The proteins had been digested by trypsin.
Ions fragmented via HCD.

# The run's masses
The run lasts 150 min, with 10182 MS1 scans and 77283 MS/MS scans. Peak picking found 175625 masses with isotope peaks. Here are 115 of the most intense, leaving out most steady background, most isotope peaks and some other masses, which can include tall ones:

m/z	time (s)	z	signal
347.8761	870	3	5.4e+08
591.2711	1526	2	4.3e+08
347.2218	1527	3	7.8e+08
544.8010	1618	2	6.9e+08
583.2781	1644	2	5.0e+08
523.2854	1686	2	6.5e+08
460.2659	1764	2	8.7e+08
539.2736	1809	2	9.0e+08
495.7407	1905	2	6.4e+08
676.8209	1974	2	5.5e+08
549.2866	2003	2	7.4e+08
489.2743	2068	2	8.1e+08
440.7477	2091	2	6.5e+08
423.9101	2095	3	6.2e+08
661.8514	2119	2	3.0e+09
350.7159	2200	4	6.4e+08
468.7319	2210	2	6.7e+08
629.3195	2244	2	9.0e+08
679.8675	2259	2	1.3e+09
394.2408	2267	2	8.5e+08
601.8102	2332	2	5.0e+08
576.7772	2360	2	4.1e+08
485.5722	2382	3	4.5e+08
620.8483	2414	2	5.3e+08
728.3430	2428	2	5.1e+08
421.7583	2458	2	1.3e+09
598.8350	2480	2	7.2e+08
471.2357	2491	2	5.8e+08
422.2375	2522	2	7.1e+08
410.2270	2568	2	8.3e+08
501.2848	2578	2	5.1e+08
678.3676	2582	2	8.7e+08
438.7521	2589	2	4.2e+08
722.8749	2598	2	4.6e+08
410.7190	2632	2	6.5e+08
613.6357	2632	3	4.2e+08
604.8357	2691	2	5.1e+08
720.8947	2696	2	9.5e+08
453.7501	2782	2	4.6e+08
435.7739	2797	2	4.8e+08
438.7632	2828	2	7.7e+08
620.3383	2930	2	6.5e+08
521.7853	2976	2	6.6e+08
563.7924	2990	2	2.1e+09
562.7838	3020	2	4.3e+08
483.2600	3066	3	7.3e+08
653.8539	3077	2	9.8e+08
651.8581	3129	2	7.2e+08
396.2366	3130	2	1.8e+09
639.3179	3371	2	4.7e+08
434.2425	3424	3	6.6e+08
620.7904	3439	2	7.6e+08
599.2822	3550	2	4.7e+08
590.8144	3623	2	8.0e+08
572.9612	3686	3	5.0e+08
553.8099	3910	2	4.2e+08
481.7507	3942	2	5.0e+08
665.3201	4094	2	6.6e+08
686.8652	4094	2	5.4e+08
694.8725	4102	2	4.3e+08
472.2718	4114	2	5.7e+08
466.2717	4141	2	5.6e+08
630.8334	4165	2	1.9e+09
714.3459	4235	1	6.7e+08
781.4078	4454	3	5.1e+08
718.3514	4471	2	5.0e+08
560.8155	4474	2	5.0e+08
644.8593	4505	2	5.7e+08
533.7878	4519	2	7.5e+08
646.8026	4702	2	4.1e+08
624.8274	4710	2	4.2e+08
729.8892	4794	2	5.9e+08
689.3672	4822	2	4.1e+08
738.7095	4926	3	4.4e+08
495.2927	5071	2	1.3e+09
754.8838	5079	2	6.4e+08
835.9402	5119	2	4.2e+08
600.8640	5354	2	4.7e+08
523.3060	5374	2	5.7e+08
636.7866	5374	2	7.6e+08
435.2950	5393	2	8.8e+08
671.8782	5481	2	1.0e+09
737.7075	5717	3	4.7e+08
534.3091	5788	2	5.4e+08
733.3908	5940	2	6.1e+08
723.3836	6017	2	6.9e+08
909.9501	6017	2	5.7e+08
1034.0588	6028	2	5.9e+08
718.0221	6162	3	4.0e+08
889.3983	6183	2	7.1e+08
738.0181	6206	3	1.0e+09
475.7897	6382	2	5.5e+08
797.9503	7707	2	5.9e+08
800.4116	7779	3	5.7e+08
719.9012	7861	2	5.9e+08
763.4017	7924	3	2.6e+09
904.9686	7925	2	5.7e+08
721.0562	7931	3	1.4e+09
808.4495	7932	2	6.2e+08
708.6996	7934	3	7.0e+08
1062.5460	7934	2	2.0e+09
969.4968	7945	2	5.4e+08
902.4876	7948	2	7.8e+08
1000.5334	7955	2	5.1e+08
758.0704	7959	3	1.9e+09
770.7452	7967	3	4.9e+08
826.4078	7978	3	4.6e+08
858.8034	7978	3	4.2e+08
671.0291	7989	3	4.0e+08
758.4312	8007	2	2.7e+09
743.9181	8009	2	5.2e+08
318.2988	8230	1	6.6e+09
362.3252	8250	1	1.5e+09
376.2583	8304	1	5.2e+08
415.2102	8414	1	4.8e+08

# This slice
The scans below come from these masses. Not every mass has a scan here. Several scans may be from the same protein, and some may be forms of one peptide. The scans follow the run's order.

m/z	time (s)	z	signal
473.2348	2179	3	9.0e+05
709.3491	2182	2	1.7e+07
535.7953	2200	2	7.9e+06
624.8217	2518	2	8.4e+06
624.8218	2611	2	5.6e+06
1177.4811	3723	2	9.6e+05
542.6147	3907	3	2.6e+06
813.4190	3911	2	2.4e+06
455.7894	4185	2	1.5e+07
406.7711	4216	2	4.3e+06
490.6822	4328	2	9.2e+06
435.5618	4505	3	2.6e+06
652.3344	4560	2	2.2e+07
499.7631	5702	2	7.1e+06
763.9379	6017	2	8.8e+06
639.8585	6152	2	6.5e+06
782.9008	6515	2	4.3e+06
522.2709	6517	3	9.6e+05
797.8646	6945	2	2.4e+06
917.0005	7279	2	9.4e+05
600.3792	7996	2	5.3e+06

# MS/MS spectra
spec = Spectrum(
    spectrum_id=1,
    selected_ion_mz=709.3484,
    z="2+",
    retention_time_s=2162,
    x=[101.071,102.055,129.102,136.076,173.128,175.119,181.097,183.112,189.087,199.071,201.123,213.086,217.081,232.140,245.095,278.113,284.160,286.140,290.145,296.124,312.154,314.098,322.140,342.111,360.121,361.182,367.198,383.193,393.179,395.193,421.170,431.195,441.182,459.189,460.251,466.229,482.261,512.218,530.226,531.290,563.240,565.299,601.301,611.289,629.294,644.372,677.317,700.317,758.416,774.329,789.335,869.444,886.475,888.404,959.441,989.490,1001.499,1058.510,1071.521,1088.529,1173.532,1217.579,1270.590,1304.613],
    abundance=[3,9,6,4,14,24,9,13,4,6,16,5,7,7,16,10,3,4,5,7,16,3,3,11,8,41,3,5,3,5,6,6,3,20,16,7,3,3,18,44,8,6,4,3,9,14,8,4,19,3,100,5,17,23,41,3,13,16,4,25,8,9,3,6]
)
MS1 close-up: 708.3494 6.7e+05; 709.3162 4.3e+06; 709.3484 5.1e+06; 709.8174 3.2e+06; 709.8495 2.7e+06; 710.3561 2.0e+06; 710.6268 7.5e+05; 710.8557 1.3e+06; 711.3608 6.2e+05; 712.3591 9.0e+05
Candidates, best first: {"LSESDQNIAVADR": "very strong, 99%"}
Protein: Protein translocase subunit SecA (secA, R9ZRY2, Phaeocystis globosa)
Marked peaks: 175.119: y1, 290.145: y2, 361.182: y3, 460.251: y4, 531.290: y5, 644.372: y6, 758.416: y7, 886.475: y8, 1001.499: y9, 1088.529: y10, 1217.579: y11, 1304.613: y12, 201.123: b2, 774.329: b7, 869.444: y8-NH3, 183.112: b2-H2O, 312.154: b3-H2O, 173.128: a2, 189.087: int SE-CO, 199.071: int SE-H2O, 217.081: int SE, 286.140: int VAD, 101.071: immonium Q, 102.055: immonium E

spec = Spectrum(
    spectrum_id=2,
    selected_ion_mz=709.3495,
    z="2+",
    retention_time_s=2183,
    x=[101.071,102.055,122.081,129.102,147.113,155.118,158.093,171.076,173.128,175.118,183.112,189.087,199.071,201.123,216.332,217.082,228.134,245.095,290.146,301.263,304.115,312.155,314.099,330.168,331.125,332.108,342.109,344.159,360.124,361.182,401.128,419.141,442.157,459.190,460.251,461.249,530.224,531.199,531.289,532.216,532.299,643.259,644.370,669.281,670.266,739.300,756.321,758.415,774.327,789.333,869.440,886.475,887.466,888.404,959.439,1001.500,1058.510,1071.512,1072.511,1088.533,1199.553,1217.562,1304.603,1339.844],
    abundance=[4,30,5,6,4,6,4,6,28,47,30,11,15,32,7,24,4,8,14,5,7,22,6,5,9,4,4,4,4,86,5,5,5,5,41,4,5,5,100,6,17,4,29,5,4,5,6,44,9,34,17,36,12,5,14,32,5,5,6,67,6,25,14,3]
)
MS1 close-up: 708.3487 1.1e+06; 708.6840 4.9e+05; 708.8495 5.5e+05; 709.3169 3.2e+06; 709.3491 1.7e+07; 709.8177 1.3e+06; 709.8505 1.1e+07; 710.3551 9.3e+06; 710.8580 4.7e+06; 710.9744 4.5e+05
Same precursor as scan 1 and at about the same time. Shared peaks include that scan's y4, y5, y6, y7, y8, y9, y10 and y12.
Candidates, best first: {"LSESDQNIAVADR": "very strong, 99%"}
Protein: Protein translocase subunit SecA (secA, R9ZRY2, Phaeocystis globosa)
Marked peaks: 175.118: y1, 290.146: y2, 361.182: y3, 460.251: y4, 531.289: y5, 644.370: y6, 758.415: y7, 886.475: y8, 1001.500: y9, 1088.533: y10, 1304.603: y12, 201.123: b2, 330.168: b3, 774.327: b7, 158.093: y1-NH3, 344.159: y3-NH3, 869.440: y8-NH3, 1071.512: y10-NH3, 183.112: b2-H2O, 312.155: b3-H2O, 643.259: b6-NH3, 756.321: b7-H2O, 173.128: a2, 189.087: int SE-CO, 199.071: int SE-H2O, 217.082: int SE, 228.134: int NI, 304.115: int SES, 314.099: int ESD-H2O, 331.125: int SDQ, 332.108: int ESD, 419.141: int SESD, 101.071: immonium Q, 102.055: immonium E, 1072.511: y10-NH3 isotope

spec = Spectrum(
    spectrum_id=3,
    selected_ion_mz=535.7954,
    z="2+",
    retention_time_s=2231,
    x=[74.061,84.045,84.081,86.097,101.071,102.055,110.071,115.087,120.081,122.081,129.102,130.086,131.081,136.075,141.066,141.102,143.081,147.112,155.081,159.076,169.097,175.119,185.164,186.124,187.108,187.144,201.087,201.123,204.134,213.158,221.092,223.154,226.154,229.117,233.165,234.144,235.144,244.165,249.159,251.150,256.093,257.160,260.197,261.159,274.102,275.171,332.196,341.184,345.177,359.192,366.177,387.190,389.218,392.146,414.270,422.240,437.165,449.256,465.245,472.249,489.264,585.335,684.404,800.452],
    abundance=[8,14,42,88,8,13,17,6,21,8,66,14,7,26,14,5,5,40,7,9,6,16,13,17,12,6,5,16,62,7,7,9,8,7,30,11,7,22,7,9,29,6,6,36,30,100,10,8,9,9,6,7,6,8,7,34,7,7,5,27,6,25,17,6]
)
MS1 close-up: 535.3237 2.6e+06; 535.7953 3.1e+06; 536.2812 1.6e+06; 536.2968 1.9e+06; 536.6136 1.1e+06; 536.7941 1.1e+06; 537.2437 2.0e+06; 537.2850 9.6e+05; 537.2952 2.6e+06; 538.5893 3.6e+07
Candidates, best first: {"GTDIVLGGNPK": "very strong, 99%"}
Protein: Protein translocase subunit SecA (secA, R9ZRY2, Phaeocystis globosa)
Marked peaks: 147.112: y1, 244.165: y2, 472.249: y5, 585.335: y6, 684.404: y7, 159.076: b2, 274.102: b3, 387.190: b4, 129.102: y1-H2O, 130.086: y1-NH3, 226.154: y2-H2O, 341.184: y3-NH3, 141.066: b2-H2O, 256.093: b3-H2O, 131.081: a2, 359.192: a4, 74.061: immonium T, 84.081: immonium K-NH3, 86.097: immonium L/I

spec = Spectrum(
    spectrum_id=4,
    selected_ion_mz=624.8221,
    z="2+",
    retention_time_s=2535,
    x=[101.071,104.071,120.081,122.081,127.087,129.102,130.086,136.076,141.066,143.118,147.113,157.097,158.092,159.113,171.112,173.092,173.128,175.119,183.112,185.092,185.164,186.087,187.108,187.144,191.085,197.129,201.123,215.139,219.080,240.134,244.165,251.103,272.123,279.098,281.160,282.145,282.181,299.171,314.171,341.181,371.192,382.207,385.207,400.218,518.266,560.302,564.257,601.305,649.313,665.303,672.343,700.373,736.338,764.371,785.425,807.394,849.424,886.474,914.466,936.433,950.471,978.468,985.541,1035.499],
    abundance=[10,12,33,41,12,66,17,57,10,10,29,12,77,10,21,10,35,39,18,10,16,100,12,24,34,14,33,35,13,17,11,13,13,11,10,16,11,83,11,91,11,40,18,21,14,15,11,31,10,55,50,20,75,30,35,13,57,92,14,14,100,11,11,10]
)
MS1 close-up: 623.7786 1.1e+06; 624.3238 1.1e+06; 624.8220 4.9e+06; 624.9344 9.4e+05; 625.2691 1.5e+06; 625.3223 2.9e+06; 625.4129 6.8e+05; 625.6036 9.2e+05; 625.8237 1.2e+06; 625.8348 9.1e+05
Candidates, best first: {"NAITIATNM[+15.9949]AGR": "very strong, 99%"}
Protein: Protein translocase subunit SecA (secA, R9ZRY2, Phaeocystis globosa)
Marked peaks: 175.119: y1, 564.257: y5, 665.303: y6, 736.338: y7, 849.424: y8, 950.471: y9, 186.087: b2, 299.171: b3, 400.218: b4, 601.305: y6-CH4SO, 672.343: y7-CH4SO, 785.425: y8-CH4SO, 886.474: y9-CH4SO, 281.160: b3-H2O, 282.145: b3-NH3, 382.207: b4-H2O, 158.092: a2

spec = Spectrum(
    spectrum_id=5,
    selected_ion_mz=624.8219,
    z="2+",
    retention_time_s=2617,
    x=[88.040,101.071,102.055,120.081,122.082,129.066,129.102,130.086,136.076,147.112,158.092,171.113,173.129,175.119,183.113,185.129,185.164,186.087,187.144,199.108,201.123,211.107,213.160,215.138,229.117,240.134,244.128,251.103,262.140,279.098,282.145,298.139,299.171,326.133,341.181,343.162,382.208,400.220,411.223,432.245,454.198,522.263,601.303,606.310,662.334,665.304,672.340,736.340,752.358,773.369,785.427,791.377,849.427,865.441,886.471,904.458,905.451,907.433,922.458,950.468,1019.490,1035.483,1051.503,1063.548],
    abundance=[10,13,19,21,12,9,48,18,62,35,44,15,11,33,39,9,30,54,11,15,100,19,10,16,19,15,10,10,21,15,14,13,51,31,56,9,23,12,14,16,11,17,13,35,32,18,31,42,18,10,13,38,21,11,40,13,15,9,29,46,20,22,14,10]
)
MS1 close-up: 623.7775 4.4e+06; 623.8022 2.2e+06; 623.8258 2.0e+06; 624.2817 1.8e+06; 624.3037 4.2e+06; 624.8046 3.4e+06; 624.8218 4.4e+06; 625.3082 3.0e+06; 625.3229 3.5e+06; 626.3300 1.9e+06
The same precursor as scan 4. Recurring here: scan 4's b2, b3, b4, y1, y6, y7, y8 and y9.
Candidates, best first: {"NAITIATNM[+15.9949]AGR": "very strong, 99%"}
Protein: Protein translocase subunit SecA (secA, R9ZRY2, Phaeocystis globosa)
Marked peaks: 175.119: y1, 665.304: y6, 736.340: y7, 849.427: y8, 950.468: y9, 1063.548: y10, 186.087: b2, 299.171: b3, 400.220: b4, 601.303: y6-CH4SO, 672.340: y7-CH4SO, 785.427: y8-CH4SO, 886.471: y9-CH4SO, 282.145: b3-NH3, 382.208: b4-H2O, 158.092: a2

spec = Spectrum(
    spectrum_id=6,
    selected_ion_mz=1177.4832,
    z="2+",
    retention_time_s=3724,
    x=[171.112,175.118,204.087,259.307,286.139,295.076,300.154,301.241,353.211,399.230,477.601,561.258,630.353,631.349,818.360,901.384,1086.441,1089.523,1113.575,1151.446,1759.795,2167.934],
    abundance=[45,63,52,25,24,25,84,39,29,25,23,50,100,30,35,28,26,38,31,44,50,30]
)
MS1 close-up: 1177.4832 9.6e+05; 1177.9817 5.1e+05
Candidates, best first: no confident match

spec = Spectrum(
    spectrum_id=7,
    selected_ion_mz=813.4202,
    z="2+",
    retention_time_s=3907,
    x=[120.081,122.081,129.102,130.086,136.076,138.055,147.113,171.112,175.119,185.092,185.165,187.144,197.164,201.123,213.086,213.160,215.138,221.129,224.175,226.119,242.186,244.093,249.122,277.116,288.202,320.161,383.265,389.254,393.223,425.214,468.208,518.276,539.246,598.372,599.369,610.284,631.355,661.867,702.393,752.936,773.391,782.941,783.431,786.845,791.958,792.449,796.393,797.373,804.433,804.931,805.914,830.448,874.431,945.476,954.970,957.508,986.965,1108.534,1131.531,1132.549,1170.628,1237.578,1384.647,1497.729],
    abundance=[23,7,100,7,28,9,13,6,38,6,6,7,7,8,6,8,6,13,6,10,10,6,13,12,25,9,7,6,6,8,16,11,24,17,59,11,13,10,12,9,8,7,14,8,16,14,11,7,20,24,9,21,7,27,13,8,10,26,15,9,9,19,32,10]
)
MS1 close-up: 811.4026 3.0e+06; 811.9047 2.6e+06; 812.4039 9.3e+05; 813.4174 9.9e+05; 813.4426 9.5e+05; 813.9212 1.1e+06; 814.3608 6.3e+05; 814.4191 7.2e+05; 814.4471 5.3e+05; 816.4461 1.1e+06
Candidates, best first: {"KLFEYDQALNTQR": "very strong, 99%"}
Protein: Protein translocase subunit SecA (secA, R9ZRY2, Phaeocystis globosa)
Marked peaks: 175.119: y1, 518.276: y4, 631.355: y5, 702.393: y6, 830.448: y7, 945.476: y8, 1108.534: y9, 1237.578: y10, 1384.647: y11, 1497.729: y12, 242.186: b2, 389.254: b3, 796.393: b6, 610.284: y10-H2O++, 224.175: b2-H2O, 120.081: immonium F, 136.076: immonium Y

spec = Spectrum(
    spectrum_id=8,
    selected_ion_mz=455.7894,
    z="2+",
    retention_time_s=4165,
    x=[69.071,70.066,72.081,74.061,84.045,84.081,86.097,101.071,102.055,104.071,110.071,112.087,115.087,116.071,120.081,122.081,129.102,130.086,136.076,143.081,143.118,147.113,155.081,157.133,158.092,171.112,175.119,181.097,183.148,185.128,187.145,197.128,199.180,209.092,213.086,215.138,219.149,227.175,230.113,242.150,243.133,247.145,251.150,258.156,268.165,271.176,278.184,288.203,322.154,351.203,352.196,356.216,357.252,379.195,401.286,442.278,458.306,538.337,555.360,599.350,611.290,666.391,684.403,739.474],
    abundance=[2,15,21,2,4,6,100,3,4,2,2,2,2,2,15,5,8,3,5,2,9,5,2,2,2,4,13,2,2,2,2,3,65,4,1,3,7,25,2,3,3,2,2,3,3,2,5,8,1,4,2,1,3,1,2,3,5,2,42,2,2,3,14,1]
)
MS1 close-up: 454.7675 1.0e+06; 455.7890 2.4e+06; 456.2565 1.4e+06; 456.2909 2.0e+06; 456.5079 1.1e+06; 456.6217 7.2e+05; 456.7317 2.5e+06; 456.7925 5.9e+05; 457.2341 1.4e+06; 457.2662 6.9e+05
Candidates, best first: {"LIEPGLLR": "very strong, 99%"}
Protein: Protein translocase subunit SecA (secA, R9ZRY2, Phaeocystis globosa)
Marked peaks: 175.119: y1, 288.203: y2, 401.286: y3, 458.306: y4, 555.360: y5, 278.184: y5++, 684.403: y6, 227.175: b2, 356.216: b3, 158.092: y1-NH3, 271.176: y2-NH3, 538.337: y5-NH3, 666.391: y6-H2O, 199.180: a2, 143.118: int GL-CO, 155.081: int PG, 171.112: int GL, 215.138: int IE-CO, 243.133: int IE, 268.165: int PGL, 70.066: immonium P, 84.045: immonium E-H2O, 86.097: immonium L/I, 102.055: immonium E, 112.087: immonium R-NH3

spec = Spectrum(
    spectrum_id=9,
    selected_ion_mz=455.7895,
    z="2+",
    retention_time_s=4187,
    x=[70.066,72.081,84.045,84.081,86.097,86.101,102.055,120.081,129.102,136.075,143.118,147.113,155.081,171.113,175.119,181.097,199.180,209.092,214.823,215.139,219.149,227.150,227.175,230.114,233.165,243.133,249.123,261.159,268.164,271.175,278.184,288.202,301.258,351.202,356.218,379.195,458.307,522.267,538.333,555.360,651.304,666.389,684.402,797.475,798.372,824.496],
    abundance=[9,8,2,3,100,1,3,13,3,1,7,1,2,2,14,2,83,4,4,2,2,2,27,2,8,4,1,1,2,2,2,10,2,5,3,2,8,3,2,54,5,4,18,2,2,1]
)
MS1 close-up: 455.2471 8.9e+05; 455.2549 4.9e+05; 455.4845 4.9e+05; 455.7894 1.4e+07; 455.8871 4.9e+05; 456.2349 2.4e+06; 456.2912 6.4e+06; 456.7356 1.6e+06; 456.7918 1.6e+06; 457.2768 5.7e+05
Same precursor as scan 8 and at about the same time. The peaks in common include scan 8's b2, b3, y1, y2, y4, y5, y5++ and y6.
Candidates, best first: {"LIEPGLLR": "very strong, 99%"}
Protein: Protein translocase subunit SecA (secA, R9ZRY2, Phaeocystis globosa)
Marked peaks: 175.119: y1, 288.202: y2, 458.307: y4, 555.360: y5, 278.184: y5++, 684.402: y6, 227.175: b2, 356.218: b3, 271.175: y2-NH3, 538.333: y5-NH3, 666.389: y6-H2O, 199.180: a2, 143.118: int GL-CO, 155.081: int PG, 171.113: int GL, 215.139: int IE-CO, 243.133: int IE, 268.164: int PGL, 70.066: immonium P, 84.045: immonium E-H2O, 86.097: immonium L/I, 102.055: immonium E

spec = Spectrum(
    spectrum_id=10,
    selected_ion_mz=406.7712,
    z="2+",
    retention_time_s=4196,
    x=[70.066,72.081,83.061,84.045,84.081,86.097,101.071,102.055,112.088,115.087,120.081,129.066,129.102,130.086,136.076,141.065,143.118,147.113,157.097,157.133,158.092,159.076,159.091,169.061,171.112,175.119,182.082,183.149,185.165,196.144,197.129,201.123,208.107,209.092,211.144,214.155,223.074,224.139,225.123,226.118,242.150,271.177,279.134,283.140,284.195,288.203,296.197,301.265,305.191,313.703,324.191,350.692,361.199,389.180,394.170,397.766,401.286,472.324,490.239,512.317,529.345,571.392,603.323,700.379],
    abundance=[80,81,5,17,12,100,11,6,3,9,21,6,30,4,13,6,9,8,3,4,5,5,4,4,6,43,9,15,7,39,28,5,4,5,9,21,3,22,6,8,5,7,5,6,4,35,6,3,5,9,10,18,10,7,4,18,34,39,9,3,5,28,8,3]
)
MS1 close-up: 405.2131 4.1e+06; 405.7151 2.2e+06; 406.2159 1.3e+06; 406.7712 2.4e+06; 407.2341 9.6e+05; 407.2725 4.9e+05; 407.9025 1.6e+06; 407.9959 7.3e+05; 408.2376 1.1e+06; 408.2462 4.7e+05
Candidates, best first: {"AGLVALLR": "strong, 90%"}
Protein: Uncharacterized protein (PANT1444_LOCUS14676, A0A7S0EZ60, Phaeocystis antarctica)
Marked peaks: 175.119: y1, 288.203: y2, 401.286: y3, 472.324: y4, 571.392: y5, 129.066: b2, 242.150: b3, 158.092: y1-NH3, 271.177: y2-NH3, 224.139: b3-H2O, 101.071: a2, 214.155: a3, 397.766: parent-H2O++, 143.118: int GL-CO, 171.112: int GL, 284.195: int LVA, 72.081: immonium V, 86.097: immonium L/I, 112.088: immonium R-NH3

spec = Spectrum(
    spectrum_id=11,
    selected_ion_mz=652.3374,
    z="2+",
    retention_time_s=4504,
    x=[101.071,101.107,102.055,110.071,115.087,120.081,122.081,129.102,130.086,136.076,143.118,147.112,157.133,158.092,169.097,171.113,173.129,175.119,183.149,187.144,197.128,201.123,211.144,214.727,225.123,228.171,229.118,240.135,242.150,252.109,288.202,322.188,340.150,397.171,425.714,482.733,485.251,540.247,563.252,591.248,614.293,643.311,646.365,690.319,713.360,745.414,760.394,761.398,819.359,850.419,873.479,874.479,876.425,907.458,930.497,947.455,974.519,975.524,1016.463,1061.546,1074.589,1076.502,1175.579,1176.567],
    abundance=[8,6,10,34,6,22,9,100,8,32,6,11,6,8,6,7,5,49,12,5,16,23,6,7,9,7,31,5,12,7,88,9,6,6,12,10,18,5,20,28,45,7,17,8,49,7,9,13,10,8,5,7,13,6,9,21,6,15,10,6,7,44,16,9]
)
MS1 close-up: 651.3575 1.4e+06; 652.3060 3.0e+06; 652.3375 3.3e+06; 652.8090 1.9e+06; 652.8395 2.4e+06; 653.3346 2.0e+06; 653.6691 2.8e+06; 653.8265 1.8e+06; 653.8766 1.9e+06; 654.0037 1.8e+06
Candidates, best first: {"KVEAYYFDIR": "very strong, 99%"}
Protein: Protein translocase subunit SecA (secA, R9ZRY2, Phaeocystis globosa)
Marked peaks: 175.119: y1, 288.202: y2, 713.360: y5, 876.425: y6, 947.455: y7, 1076.502: y8, 1175.579: y9, 228.171: b2, 1016.463: b8, 158.092: y1-NH3, 211.144: b2-NH3, 101.107: a1, 102.055: immonium E, 120.081: immonium F, 136.076: immonium Y

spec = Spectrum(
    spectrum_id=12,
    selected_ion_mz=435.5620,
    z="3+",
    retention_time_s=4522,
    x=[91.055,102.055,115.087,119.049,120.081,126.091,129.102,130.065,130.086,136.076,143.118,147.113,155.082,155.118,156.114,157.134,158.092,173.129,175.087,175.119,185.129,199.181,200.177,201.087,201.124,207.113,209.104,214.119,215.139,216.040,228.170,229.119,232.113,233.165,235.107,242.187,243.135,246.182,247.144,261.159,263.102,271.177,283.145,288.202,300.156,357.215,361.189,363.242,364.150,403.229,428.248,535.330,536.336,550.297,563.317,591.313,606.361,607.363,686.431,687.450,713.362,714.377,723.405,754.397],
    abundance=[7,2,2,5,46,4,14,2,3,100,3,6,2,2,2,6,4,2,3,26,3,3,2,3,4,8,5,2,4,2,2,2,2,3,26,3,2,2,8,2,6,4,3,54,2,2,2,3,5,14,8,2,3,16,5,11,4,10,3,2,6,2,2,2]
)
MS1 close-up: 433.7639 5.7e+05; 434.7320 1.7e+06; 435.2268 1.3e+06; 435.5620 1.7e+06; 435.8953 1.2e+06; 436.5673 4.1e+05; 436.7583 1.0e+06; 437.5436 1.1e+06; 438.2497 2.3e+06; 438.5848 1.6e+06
Candidates, best first: {"KVEAYYFDIR as its M+1 isotope": "very strong, 99%"}
Protein: Protein translocase subunit SecA (secA, R9ZRY2, Phaeocystis globosa)
Marked peaks: 175.119: y1, 288.202: y2, 403.229: y3, 550.297: y4, 713.362: y5, 228.170: b2, 357.215: b3, 428.248: b4, 591.313: b5, 158.092: y1-NH3, 271.177: y2-NH3, 200.177: a2, 563.317: a5, 201.087: int EA, 201.124: int VE-CO, 207.113: int AY-CO, 229.119: int VE, 235.107: int AY, 263.102: int FD, 300.156: int VEA, 364.150: int EAY, 102.055: immonium E, 120.081: immonium F, 136.076: immonium Y

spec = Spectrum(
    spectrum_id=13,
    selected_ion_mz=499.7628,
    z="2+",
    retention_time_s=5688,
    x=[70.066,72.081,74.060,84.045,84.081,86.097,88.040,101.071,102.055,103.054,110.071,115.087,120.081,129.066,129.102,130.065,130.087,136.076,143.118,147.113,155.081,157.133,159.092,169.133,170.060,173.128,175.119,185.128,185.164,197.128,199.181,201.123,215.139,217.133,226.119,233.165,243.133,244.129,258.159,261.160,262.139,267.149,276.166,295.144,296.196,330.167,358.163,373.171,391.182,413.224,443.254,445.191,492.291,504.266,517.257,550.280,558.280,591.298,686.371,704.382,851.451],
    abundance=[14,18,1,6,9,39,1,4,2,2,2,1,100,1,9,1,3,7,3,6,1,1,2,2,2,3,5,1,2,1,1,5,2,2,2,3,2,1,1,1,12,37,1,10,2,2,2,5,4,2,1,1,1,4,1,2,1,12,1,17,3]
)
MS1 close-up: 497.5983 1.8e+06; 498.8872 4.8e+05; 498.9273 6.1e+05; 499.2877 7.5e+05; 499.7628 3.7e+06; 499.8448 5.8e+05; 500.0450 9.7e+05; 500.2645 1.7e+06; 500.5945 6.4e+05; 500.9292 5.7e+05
Candidates, best first: {"FFLSLEDK": "very strong, 99%"}
Protein: Protein translocase subunit SecA (secA, R9ZRY2, Phaeocystis globosa)
Marked peaks: 147.113: y1, 262.139: y2, 391.182: y3, 504.266: y4, 591.298: y5, 704.382: y6, 851.451: y7, 295.144: b2, 129.102: y1-H2O, 130.087: y1-NH3, 244.129: y2-H2O, 373.171: y3-H2O, 686.371: y6-H2O, 267.149: a2, 173.128: int LS-CO, 201.123: int LS, 215.139: int LE-CO, 233.165: int FL-CO, 243.133: int LE, 261.160: int FL, 330.167: int SLE, 358.163: int LED, 445.191: int SLED, 84.045: immonium E-H2O, 84.081: immonium K-NH3, 86.097: immonium L/I, 88.040: immonium D, 102.055: immonium E, 120.081: immonium F

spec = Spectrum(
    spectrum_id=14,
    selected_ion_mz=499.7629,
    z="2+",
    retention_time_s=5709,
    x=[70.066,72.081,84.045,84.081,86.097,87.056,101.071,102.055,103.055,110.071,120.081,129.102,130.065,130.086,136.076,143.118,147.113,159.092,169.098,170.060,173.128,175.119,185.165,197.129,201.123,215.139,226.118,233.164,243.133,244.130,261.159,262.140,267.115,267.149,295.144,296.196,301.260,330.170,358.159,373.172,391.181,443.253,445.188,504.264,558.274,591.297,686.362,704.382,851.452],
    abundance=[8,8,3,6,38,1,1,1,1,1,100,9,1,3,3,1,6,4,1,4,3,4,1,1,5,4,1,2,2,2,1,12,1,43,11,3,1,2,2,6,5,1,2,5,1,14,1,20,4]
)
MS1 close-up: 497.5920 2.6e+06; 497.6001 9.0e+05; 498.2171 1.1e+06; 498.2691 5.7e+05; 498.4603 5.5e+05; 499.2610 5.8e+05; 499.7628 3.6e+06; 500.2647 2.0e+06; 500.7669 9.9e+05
The same precursor as scan 13 and at about the same time. Recurring here: scan 13's b2, y1, y2, y3, y4, y5, y6 and y7.
Candidates, best first: {"FFLSLEDK": "very strong, 99%"}
Protein: Protein translocase subunit SecA (secA, R9ZRY2, Phaeocystis globosa)
Marked peaks: 147.113: y1, 262.140: y2, 391.181: y3, 504.264: y4, 591.297: y5, 704.382: y6, 851.452: y7, 295.144: b2, 129.102: y1-H2O, 130.086: y1-NH3, 244.130: y2-H2O, 373.172: y3-H2O, 267.149: a2, 173.128: int LS-CO, 201.123: int LS, 215.139: int LE-CO, 233.164: int FL-CO, 243.133: int LE, 261.159: int FL, 358.159: int LED, 443.253: int LSLE, 84.045: immonium E-H2O, 84.081: immonium K-NH3, 86.097: immonium L/I, 102.055: immonium E, 120.081: immonium F

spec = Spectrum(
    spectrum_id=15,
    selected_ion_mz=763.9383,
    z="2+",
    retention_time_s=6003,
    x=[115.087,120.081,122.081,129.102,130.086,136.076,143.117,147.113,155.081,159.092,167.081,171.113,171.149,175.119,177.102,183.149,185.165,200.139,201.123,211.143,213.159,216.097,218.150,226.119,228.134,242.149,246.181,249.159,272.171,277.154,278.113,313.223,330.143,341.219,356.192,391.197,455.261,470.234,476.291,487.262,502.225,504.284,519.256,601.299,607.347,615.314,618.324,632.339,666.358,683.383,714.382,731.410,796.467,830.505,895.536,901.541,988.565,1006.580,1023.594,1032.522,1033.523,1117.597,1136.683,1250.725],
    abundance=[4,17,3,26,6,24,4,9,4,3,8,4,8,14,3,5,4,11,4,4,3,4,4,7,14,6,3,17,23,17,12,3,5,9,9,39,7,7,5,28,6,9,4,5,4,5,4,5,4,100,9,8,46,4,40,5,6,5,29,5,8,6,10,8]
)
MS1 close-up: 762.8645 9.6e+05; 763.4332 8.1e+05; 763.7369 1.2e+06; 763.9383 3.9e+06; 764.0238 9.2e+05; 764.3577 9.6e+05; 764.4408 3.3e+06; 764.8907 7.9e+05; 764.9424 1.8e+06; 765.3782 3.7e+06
Candidates, best first: {"IYNLQVIPVPTNR": "moderate, 65%", "IYNLQVLPVPTNR": "very weak, 35%"}
Leucine and isoleucine cannot be told apart here.
Protein: Protein translocase subunit SecA (secA, R9ZRY2, Phaeocystis globosa)
Marked peaks (best match): 175.119: y1, 487.262: y4, 683.383: y6, 796.467: y7, 895.536: y8, 1023.594: y9, 1136.683: y10, 1250.725: y11, 277.154: b2, 391.197: b3, 504.284: b4, 632.339: b5, 731.410: b6, 470.234: y4-NH3, 666.358: y6-NH3, 615.314: b5-NH3, 714.382: b6-NH3, 249.159: a2, 183.149: int IP-CO, 185.165: int VI-CO, 200.139: int NL-CO, 211.143: int IP, 213.159: int VI, 216.097: int TN, 228.134: int NL, 242.149: int LQ, 278.113: int YN, 341.219: int LQV, 356.192: int NLQ, 455.261: int NLQV, 519.256: int YNLQ, 136.076: immonium Y

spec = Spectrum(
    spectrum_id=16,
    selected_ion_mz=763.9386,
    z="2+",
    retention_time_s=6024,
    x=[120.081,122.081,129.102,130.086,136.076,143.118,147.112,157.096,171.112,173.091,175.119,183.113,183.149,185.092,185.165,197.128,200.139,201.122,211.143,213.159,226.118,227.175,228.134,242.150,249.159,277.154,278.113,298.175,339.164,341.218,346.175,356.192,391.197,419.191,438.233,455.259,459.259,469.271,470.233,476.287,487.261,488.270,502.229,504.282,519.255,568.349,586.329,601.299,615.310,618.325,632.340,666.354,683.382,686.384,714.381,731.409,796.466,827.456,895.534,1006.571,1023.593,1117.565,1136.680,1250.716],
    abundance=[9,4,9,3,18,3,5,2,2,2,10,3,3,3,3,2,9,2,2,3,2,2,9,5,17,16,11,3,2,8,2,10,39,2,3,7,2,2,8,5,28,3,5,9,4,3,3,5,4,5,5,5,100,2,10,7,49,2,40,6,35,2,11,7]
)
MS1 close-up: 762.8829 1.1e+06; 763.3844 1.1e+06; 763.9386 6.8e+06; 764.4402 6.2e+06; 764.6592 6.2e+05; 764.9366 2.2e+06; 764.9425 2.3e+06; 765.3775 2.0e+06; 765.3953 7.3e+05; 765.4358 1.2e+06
Candidates, best first: {"IYNLQVIPVPTNR": "moderate, 65%", "IYNLQVLPVPTNR": "very weak, 35%"}
Leucine and isoleucine cannot be told apart here.
Protein: Protein translocase subunit SecA (secA, R9ZRY2, Phaeocystis globosa)
Marked peaks (best match): 175.119: y1, 487.261: y4, 586.329: y5, 683.382: y6, 796.466: y7, 895.534: y8, 1023.593: y9, 1136.680: y10, 1250.716: y11, 277.154: b2, 391.197: b3, 504.282: b4, 632.340: b5, 731.409: b6, 470.233: y4-NH3, 666.354: y6-NH3, 1006.571: y9-NH3, 615.310: b5-NH3, 714.381: b6-NH3, 249.159: a2, 476.287: a4, 183.149: int IP-CO, 185.165: int VI-CO, 197.128: int PV, 200.139: int NL-CO, 211.143: int IP, 213.159: int VI, 228.134: int NL, 242.150: int LQ, 278.113: int YN, 298.175: int VPT, 341.218: int LQV, 356.192: int NLQ, 455.259: int NLQV, 519.255: int YNLQ, 136.076: immonium Y

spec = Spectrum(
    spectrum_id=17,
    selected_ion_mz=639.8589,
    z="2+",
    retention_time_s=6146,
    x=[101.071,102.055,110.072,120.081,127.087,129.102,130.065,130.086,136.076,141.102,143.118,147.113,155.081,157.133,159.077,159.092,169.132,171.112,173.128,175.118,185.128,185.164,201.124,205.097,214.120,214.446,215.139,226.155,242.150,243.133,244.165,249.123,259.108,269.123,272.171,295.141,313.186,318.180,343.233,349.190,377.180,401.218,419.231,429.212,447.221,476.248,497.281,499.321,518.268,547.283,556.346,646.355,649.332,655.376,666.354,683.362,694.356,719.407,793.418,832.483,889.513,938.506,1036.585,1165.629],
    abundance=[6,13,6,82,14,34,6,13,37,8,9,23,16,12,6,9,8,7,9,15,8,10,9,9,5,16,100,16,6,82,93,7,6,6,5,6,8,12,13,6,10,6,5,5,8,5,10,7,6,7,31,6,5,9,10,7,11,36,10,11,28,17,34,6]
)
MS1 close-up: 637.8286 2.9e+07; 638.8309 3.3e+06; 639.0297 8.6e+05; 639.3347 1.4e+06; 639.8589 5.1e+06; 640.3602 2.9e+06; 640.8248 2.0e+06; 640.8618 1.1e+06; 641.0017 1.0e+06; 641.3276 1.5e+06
Candidates, best first: unassigned

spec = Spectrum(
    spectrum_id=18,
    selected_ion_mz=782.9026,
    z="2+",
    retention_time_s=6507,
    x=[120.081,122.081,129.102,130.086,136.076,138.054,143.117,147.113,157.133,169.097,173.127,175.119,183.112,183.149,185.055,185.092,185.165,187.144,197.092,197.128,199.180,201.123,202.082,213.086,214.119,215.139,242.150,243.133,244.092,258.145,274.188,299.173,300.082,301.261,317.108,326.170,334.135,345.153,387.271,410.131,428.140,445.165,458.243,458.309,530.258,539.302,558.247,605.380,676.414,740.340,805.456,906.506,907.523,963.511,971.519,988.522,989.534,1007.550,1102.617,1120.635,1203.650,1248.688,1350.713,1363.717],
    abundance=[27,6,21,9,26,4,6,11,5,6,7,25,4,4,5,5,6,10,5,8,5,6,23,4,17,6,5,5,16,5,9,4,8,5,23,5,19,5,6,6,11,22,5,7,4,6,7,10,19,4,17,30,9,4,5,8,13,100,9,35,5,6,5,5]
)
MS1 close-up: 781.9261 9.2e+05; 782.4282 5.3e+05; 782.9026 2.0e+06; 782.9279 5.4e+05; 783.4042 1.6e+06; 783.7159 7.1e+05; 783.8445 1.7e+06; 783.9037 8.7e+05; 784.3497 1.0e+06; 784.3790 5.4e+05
Candidates, best first: {"SNDQITTEAFALVR": "very strong, 99%"}
Protein: Protein translocase subunit SecA (secA, R9ZRY2, Phaeocystis globosa)
Marked peaks: 175.119: y1, 274.188: y2, 387.271: y3, 458.309: y4, 605.380: y5, 676.414: y6, 805.456: y7, 906.506: y8, 1007.550: y9, 1120.635: y10, 1248.688: y11, 1363.717: y12, 202.082: b2, 317.108: b3, 445.165: b4, 558.247: b5, 989.534: y9-H2O, 1102.617: y10-H2O, 185.055: b2-NH3, 300.082: b3-NH3, 428.140: b4-NH3, 530.258: a5, 187.144: int IT-CO, 197.128: int IT-H2O, 215.139: int IT, 242.150: int QI, 244.092: int DQ, 120.081: immonium F

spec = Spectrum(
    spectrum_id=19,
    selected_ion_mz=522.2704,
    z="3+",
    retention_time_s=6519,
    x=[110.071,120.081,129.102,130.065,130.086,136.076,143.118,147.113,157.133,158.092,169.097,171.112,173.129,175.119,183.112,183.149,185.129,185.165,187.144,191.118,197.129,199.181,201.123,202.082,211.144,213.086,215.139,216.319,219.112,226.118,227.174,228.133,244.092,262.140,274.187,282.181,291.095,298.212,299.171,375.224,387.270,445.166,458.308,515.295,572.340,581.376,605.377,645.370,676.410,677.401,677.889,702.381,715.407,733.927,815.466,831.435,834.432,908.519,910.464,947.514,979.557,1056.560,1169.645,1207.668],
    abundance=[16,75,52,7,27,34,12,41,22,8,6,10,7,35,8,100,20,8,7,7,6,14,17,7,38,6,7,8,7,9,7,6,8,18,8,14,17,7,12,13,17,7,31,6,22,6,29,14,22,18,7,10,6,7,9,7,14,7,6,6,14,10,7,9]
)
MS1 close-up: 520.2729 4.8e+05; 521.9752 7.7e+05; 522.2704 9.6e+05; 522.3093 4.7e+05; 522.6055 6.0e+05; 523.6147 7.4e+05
The same neutral mass as scan 18, in a different charge state and at about the same time. Recurring here: scan 18's b2, b4, y1, y2, y3, y4, y5 and y6.
Candidates, best first: {"SNDQITTEAFALVR": "very strong, 99%"}
Protein: Protein translocase subunit SecA (secA, R9ZRY2, Phaeocystis globosa)
Marked peaks: 175.119: y1, 274.187: y2, 387.270: y3, 458.308: y4, 605.377: y5, 676.410: y6, 202.082: b2, 445.166: b4, 158.092: y1-NH3, 120.081: immonium F

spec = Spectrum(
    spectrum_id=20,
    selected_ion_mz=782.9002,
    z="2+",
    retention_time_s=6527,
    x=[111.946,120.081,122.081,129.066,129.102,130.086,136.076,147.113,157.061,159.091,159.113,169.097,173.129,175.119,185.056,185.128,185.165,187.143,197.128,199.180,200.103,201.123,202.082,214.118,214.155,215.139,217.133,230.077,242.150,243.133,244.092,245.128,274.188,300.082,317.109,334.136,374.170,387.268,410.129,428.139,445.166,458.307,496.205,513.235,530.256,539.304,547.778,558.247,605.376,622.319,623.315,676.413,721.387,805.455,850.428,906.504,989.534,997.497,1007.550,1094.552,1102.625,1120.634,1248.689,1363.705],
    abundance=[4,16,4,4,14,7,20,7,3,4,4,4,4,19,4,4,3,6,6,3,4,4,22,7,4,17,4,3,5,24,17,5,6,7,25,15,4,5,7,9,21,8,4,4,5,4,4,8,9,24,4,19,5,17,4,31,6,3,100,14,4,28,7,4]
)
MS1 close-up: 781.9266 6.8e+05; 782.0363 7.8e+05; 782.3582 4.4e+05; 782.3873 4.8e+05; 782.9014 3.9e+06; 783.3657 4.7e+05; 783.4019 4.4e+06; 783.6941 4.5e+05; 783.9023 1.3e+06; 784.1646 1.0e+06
The same neutral mass as scan 19, in a different charge state and at about the same time. Shared peaks include scan 19's b2, b4, y1, y2, y3, y4, y5 and y6.
Candidates, best first: {"SNDQITTEAFALVR": "very strong, 99%"}
Protein: Protein translocase subunit SecA (secA, R9ZRY2, Phaeocystis globosa)
Marked peaks: 175.119: y1, 274.188: y2, 387.268: y3, 458.307: y4, 605.376: y5, 676.413: y6, 805.455: y7, 906.504: y8, 1007.550: y9, 1120.634: y10, 1248.689: y11, 1363.705: y12, 202.082: b2, 317.109: b3, 445.166: b4, 558.247: b5, 989.534: y9-H2O, 1102.625: y10-H2O, 185.056: b2-NH3, 300.082: b3-NH3, 428.139: b4-NH3, 530.256: a5, 185.128: int AL, 187.143: int IT-CO, 197.128: int IT-H2O, 214.155: int QI-CO, 215.139: int IT, 230.077: int ND, 242.150: int QI, 244.092: int DQ, 120.081: immonium F

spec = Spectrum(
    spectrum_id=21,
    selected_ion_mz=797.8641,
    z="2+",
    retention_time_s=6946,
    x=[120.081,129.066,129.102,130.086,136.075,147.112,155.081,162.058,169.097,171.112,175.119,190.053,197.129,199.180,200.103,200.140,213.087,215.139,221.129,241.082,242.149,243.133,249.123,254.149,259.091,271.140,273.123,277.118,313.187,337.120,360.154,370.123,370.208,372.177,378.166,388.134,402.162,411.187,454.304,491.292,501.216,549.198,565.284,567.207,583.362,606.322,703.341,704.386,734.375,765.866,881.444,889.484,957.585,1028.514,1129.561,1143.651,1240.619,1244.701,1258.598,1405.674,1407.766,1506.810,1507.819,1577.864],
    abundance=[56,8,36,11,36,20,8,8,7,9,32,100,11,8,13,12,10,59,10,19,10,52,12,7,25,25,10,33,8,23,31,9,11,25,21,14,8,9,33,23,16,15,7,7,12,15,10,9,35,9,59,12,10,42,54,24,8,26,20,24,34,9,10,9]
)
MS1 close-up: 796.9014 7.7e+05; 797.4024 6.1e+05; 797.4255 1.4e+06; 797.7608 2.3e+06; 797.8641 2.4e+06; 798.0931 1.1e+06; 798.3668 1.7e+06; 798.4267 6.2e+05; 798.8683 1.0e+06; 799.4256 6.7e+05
Candidates, best first: {"[+42.0106]-M[+15.9949]FETFFQDSTKR": "very strong, 99%"}
Protein: Protein translocase subunit SecA (secA, R9ZRY2, Phaeocystis globosa)
Marked peaks: 175.119: y1, 491.292: y4, 606.322: y5, 734.375: y6, 881.444: y7, 1028.514: y8, 1129.561: y9, 565.284: y9++, 1258.598: y10, 1405.674: y11, 703.341: y11++, 190.053: b1, 337.120: b2, 567.207: b4, 273.123: b2-CH4SO, 402.162: b3-CH4SO, 549.198: b4-H2O, 162.058: a1, 765.866: parent-CH4SO++, 221.129: int TF-CO, 249.123: int TF, 277.118: int FE, 360.154: int FET-H2O, 378.166: int FET, 120.081: immonium F

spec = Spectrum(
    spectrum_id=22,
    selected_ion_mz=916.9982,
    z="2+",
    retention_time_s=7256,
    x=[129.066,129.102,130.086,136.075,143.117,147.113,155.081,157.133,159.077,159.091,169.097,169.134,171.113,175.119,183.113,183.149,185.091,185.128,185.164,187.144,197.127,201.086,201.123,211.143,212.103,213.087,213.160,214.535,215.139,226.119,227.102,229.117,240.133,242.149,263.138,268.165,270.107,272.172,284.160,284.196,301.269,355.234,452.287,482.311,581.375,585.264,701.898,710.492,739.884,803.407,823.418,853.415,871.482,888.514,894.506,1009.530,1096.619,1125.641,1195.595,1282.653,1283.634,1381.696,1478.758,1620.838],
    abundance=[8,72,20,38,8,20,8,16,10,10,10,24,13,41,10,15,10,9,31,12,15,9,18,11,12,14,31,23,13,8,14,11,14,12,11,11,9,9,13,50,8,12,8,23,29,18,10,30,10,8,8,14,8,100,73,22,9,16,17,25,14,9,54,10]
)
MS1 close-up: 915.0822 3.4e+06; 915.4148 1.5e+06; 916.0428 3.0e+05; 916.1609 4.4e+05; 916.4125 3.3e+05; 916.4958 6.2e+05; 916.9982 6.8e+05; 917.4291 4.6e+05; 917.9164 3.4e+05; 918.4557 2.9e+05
Candidates, best first: {"LVAAPVSWDPTDVPLPR": "very strong, 99%"}
Protein: Peptidase S49 N-terminal proteobacteria domain-containing protein (PANT1444_LOCUS17443, A0A7S0HWS2, Phaeocystis antarctica)
Marked peaks: 175.119: y1, 272.172: y2, 482.311: y4, 581.375: y5, 894.506: y8, 1009.530: y9, 1282.653: y11, 1381.696: y12, 1478.758: y13, 739.884: y13++, 1620.838: y15, 213.160: b2, 284.196: b3, 355.234: b4, 452.287: b5, 185.164: a2, 240.133: int AAP, 242.149: int VAA, 268.165: int APV, 284.160: int PVS, 585.264: int PVSWD, 159.091: immonium W

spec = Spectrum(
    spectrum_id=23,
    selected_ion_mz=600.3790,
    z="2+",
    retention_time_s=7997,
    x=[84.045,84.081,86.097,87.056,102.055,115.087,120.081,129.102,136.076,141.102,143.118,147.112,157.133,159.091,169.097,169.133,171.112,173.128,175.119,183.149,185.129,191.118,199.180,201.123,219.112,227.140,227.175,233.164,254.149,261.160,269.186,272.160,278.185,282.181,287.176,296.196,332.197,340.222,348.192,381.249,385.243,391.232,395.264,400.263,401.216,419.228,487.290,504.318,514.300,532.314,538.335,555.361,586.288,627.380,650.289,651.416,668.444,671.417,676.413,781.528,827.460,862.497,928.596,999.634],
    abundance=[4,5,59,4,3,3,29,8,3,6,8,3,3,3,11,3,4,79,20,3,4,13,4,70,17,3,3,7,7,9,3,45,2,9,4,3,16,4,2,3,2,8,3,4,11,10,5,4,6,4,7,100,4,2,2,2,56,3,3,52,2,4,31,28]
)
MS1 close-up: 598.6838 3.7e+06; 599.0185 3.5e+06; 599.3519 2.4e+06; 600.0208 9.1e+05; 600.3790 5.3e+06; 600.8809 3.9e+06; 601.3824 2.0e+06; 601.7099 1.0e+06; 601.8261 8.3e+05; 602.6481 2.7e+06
Candidates, best first: none found

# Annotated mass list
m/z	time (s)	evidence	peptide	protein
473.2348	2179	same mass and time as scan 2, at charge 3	LSESDQNIAVADR	secA
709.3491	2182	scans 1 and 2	LSESDQNIAVADR	secA
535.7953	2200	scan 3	GTDIVLGGNPK	secA
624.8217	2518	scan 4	NAITIATNM[+15.9949]AGR	secA
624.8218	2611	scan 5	NAITIATNM[+15.9949]AGR	secA
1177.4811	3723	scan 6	unlabelled	-
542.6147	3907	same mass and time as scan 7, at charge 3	KLFEYDQALNTQR	secA
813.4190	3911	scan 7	KLFEYDQALNTQR	secA
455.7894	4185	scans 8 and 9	LIEPGLLR	secA
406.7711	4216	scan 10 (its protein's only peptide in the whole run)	AGLVALLR	Uncharacterized protein (A0A7S0EZ60) (rests on one peptide)
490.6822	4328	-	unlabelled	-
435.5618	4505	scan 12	KVEAYYFDIR as its M+1 isotope	secA
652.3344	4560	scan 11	KVEAYYFDIR	secA
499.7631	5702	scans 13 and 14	FFLSLEDK	secA
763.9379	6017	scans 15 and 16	IYNLQVIPVPTNR (I or L uncertain)	secA
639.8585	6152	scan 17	unlabelled	-
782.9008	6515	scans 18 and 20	SNDQITTEAFALVR	secA
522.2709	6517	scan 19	SNDQITTEAFALVR	secA
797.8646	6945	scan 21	[+42.0106]-M[+15.9949]FETFFQDSTKR	secA
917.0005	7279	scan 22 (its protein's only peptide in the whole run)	LVAAPVSWDPTDVPLPR	Peptidase S49 N-terminal proteobacteria domain-containing protein (A0A7S0HWS2) (rests on one peptide)
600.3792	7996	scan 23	unlabelled	-

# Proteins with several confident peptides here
- Scans 1, 2, 3, 4, 5, 7, 8, 9, 11, 12, 13, 14, 15, 16, 18, 19, 20 and 21: 10 peptides of Protein translocase subunit SecA (secA, R9ZRY2, Phaeocystis globosa). These scans cover residues 1-12, 56-69, 383-395, 479-501, 578-590, 631-638, 678-687, 689-701 and 796-803 of its 880 residues.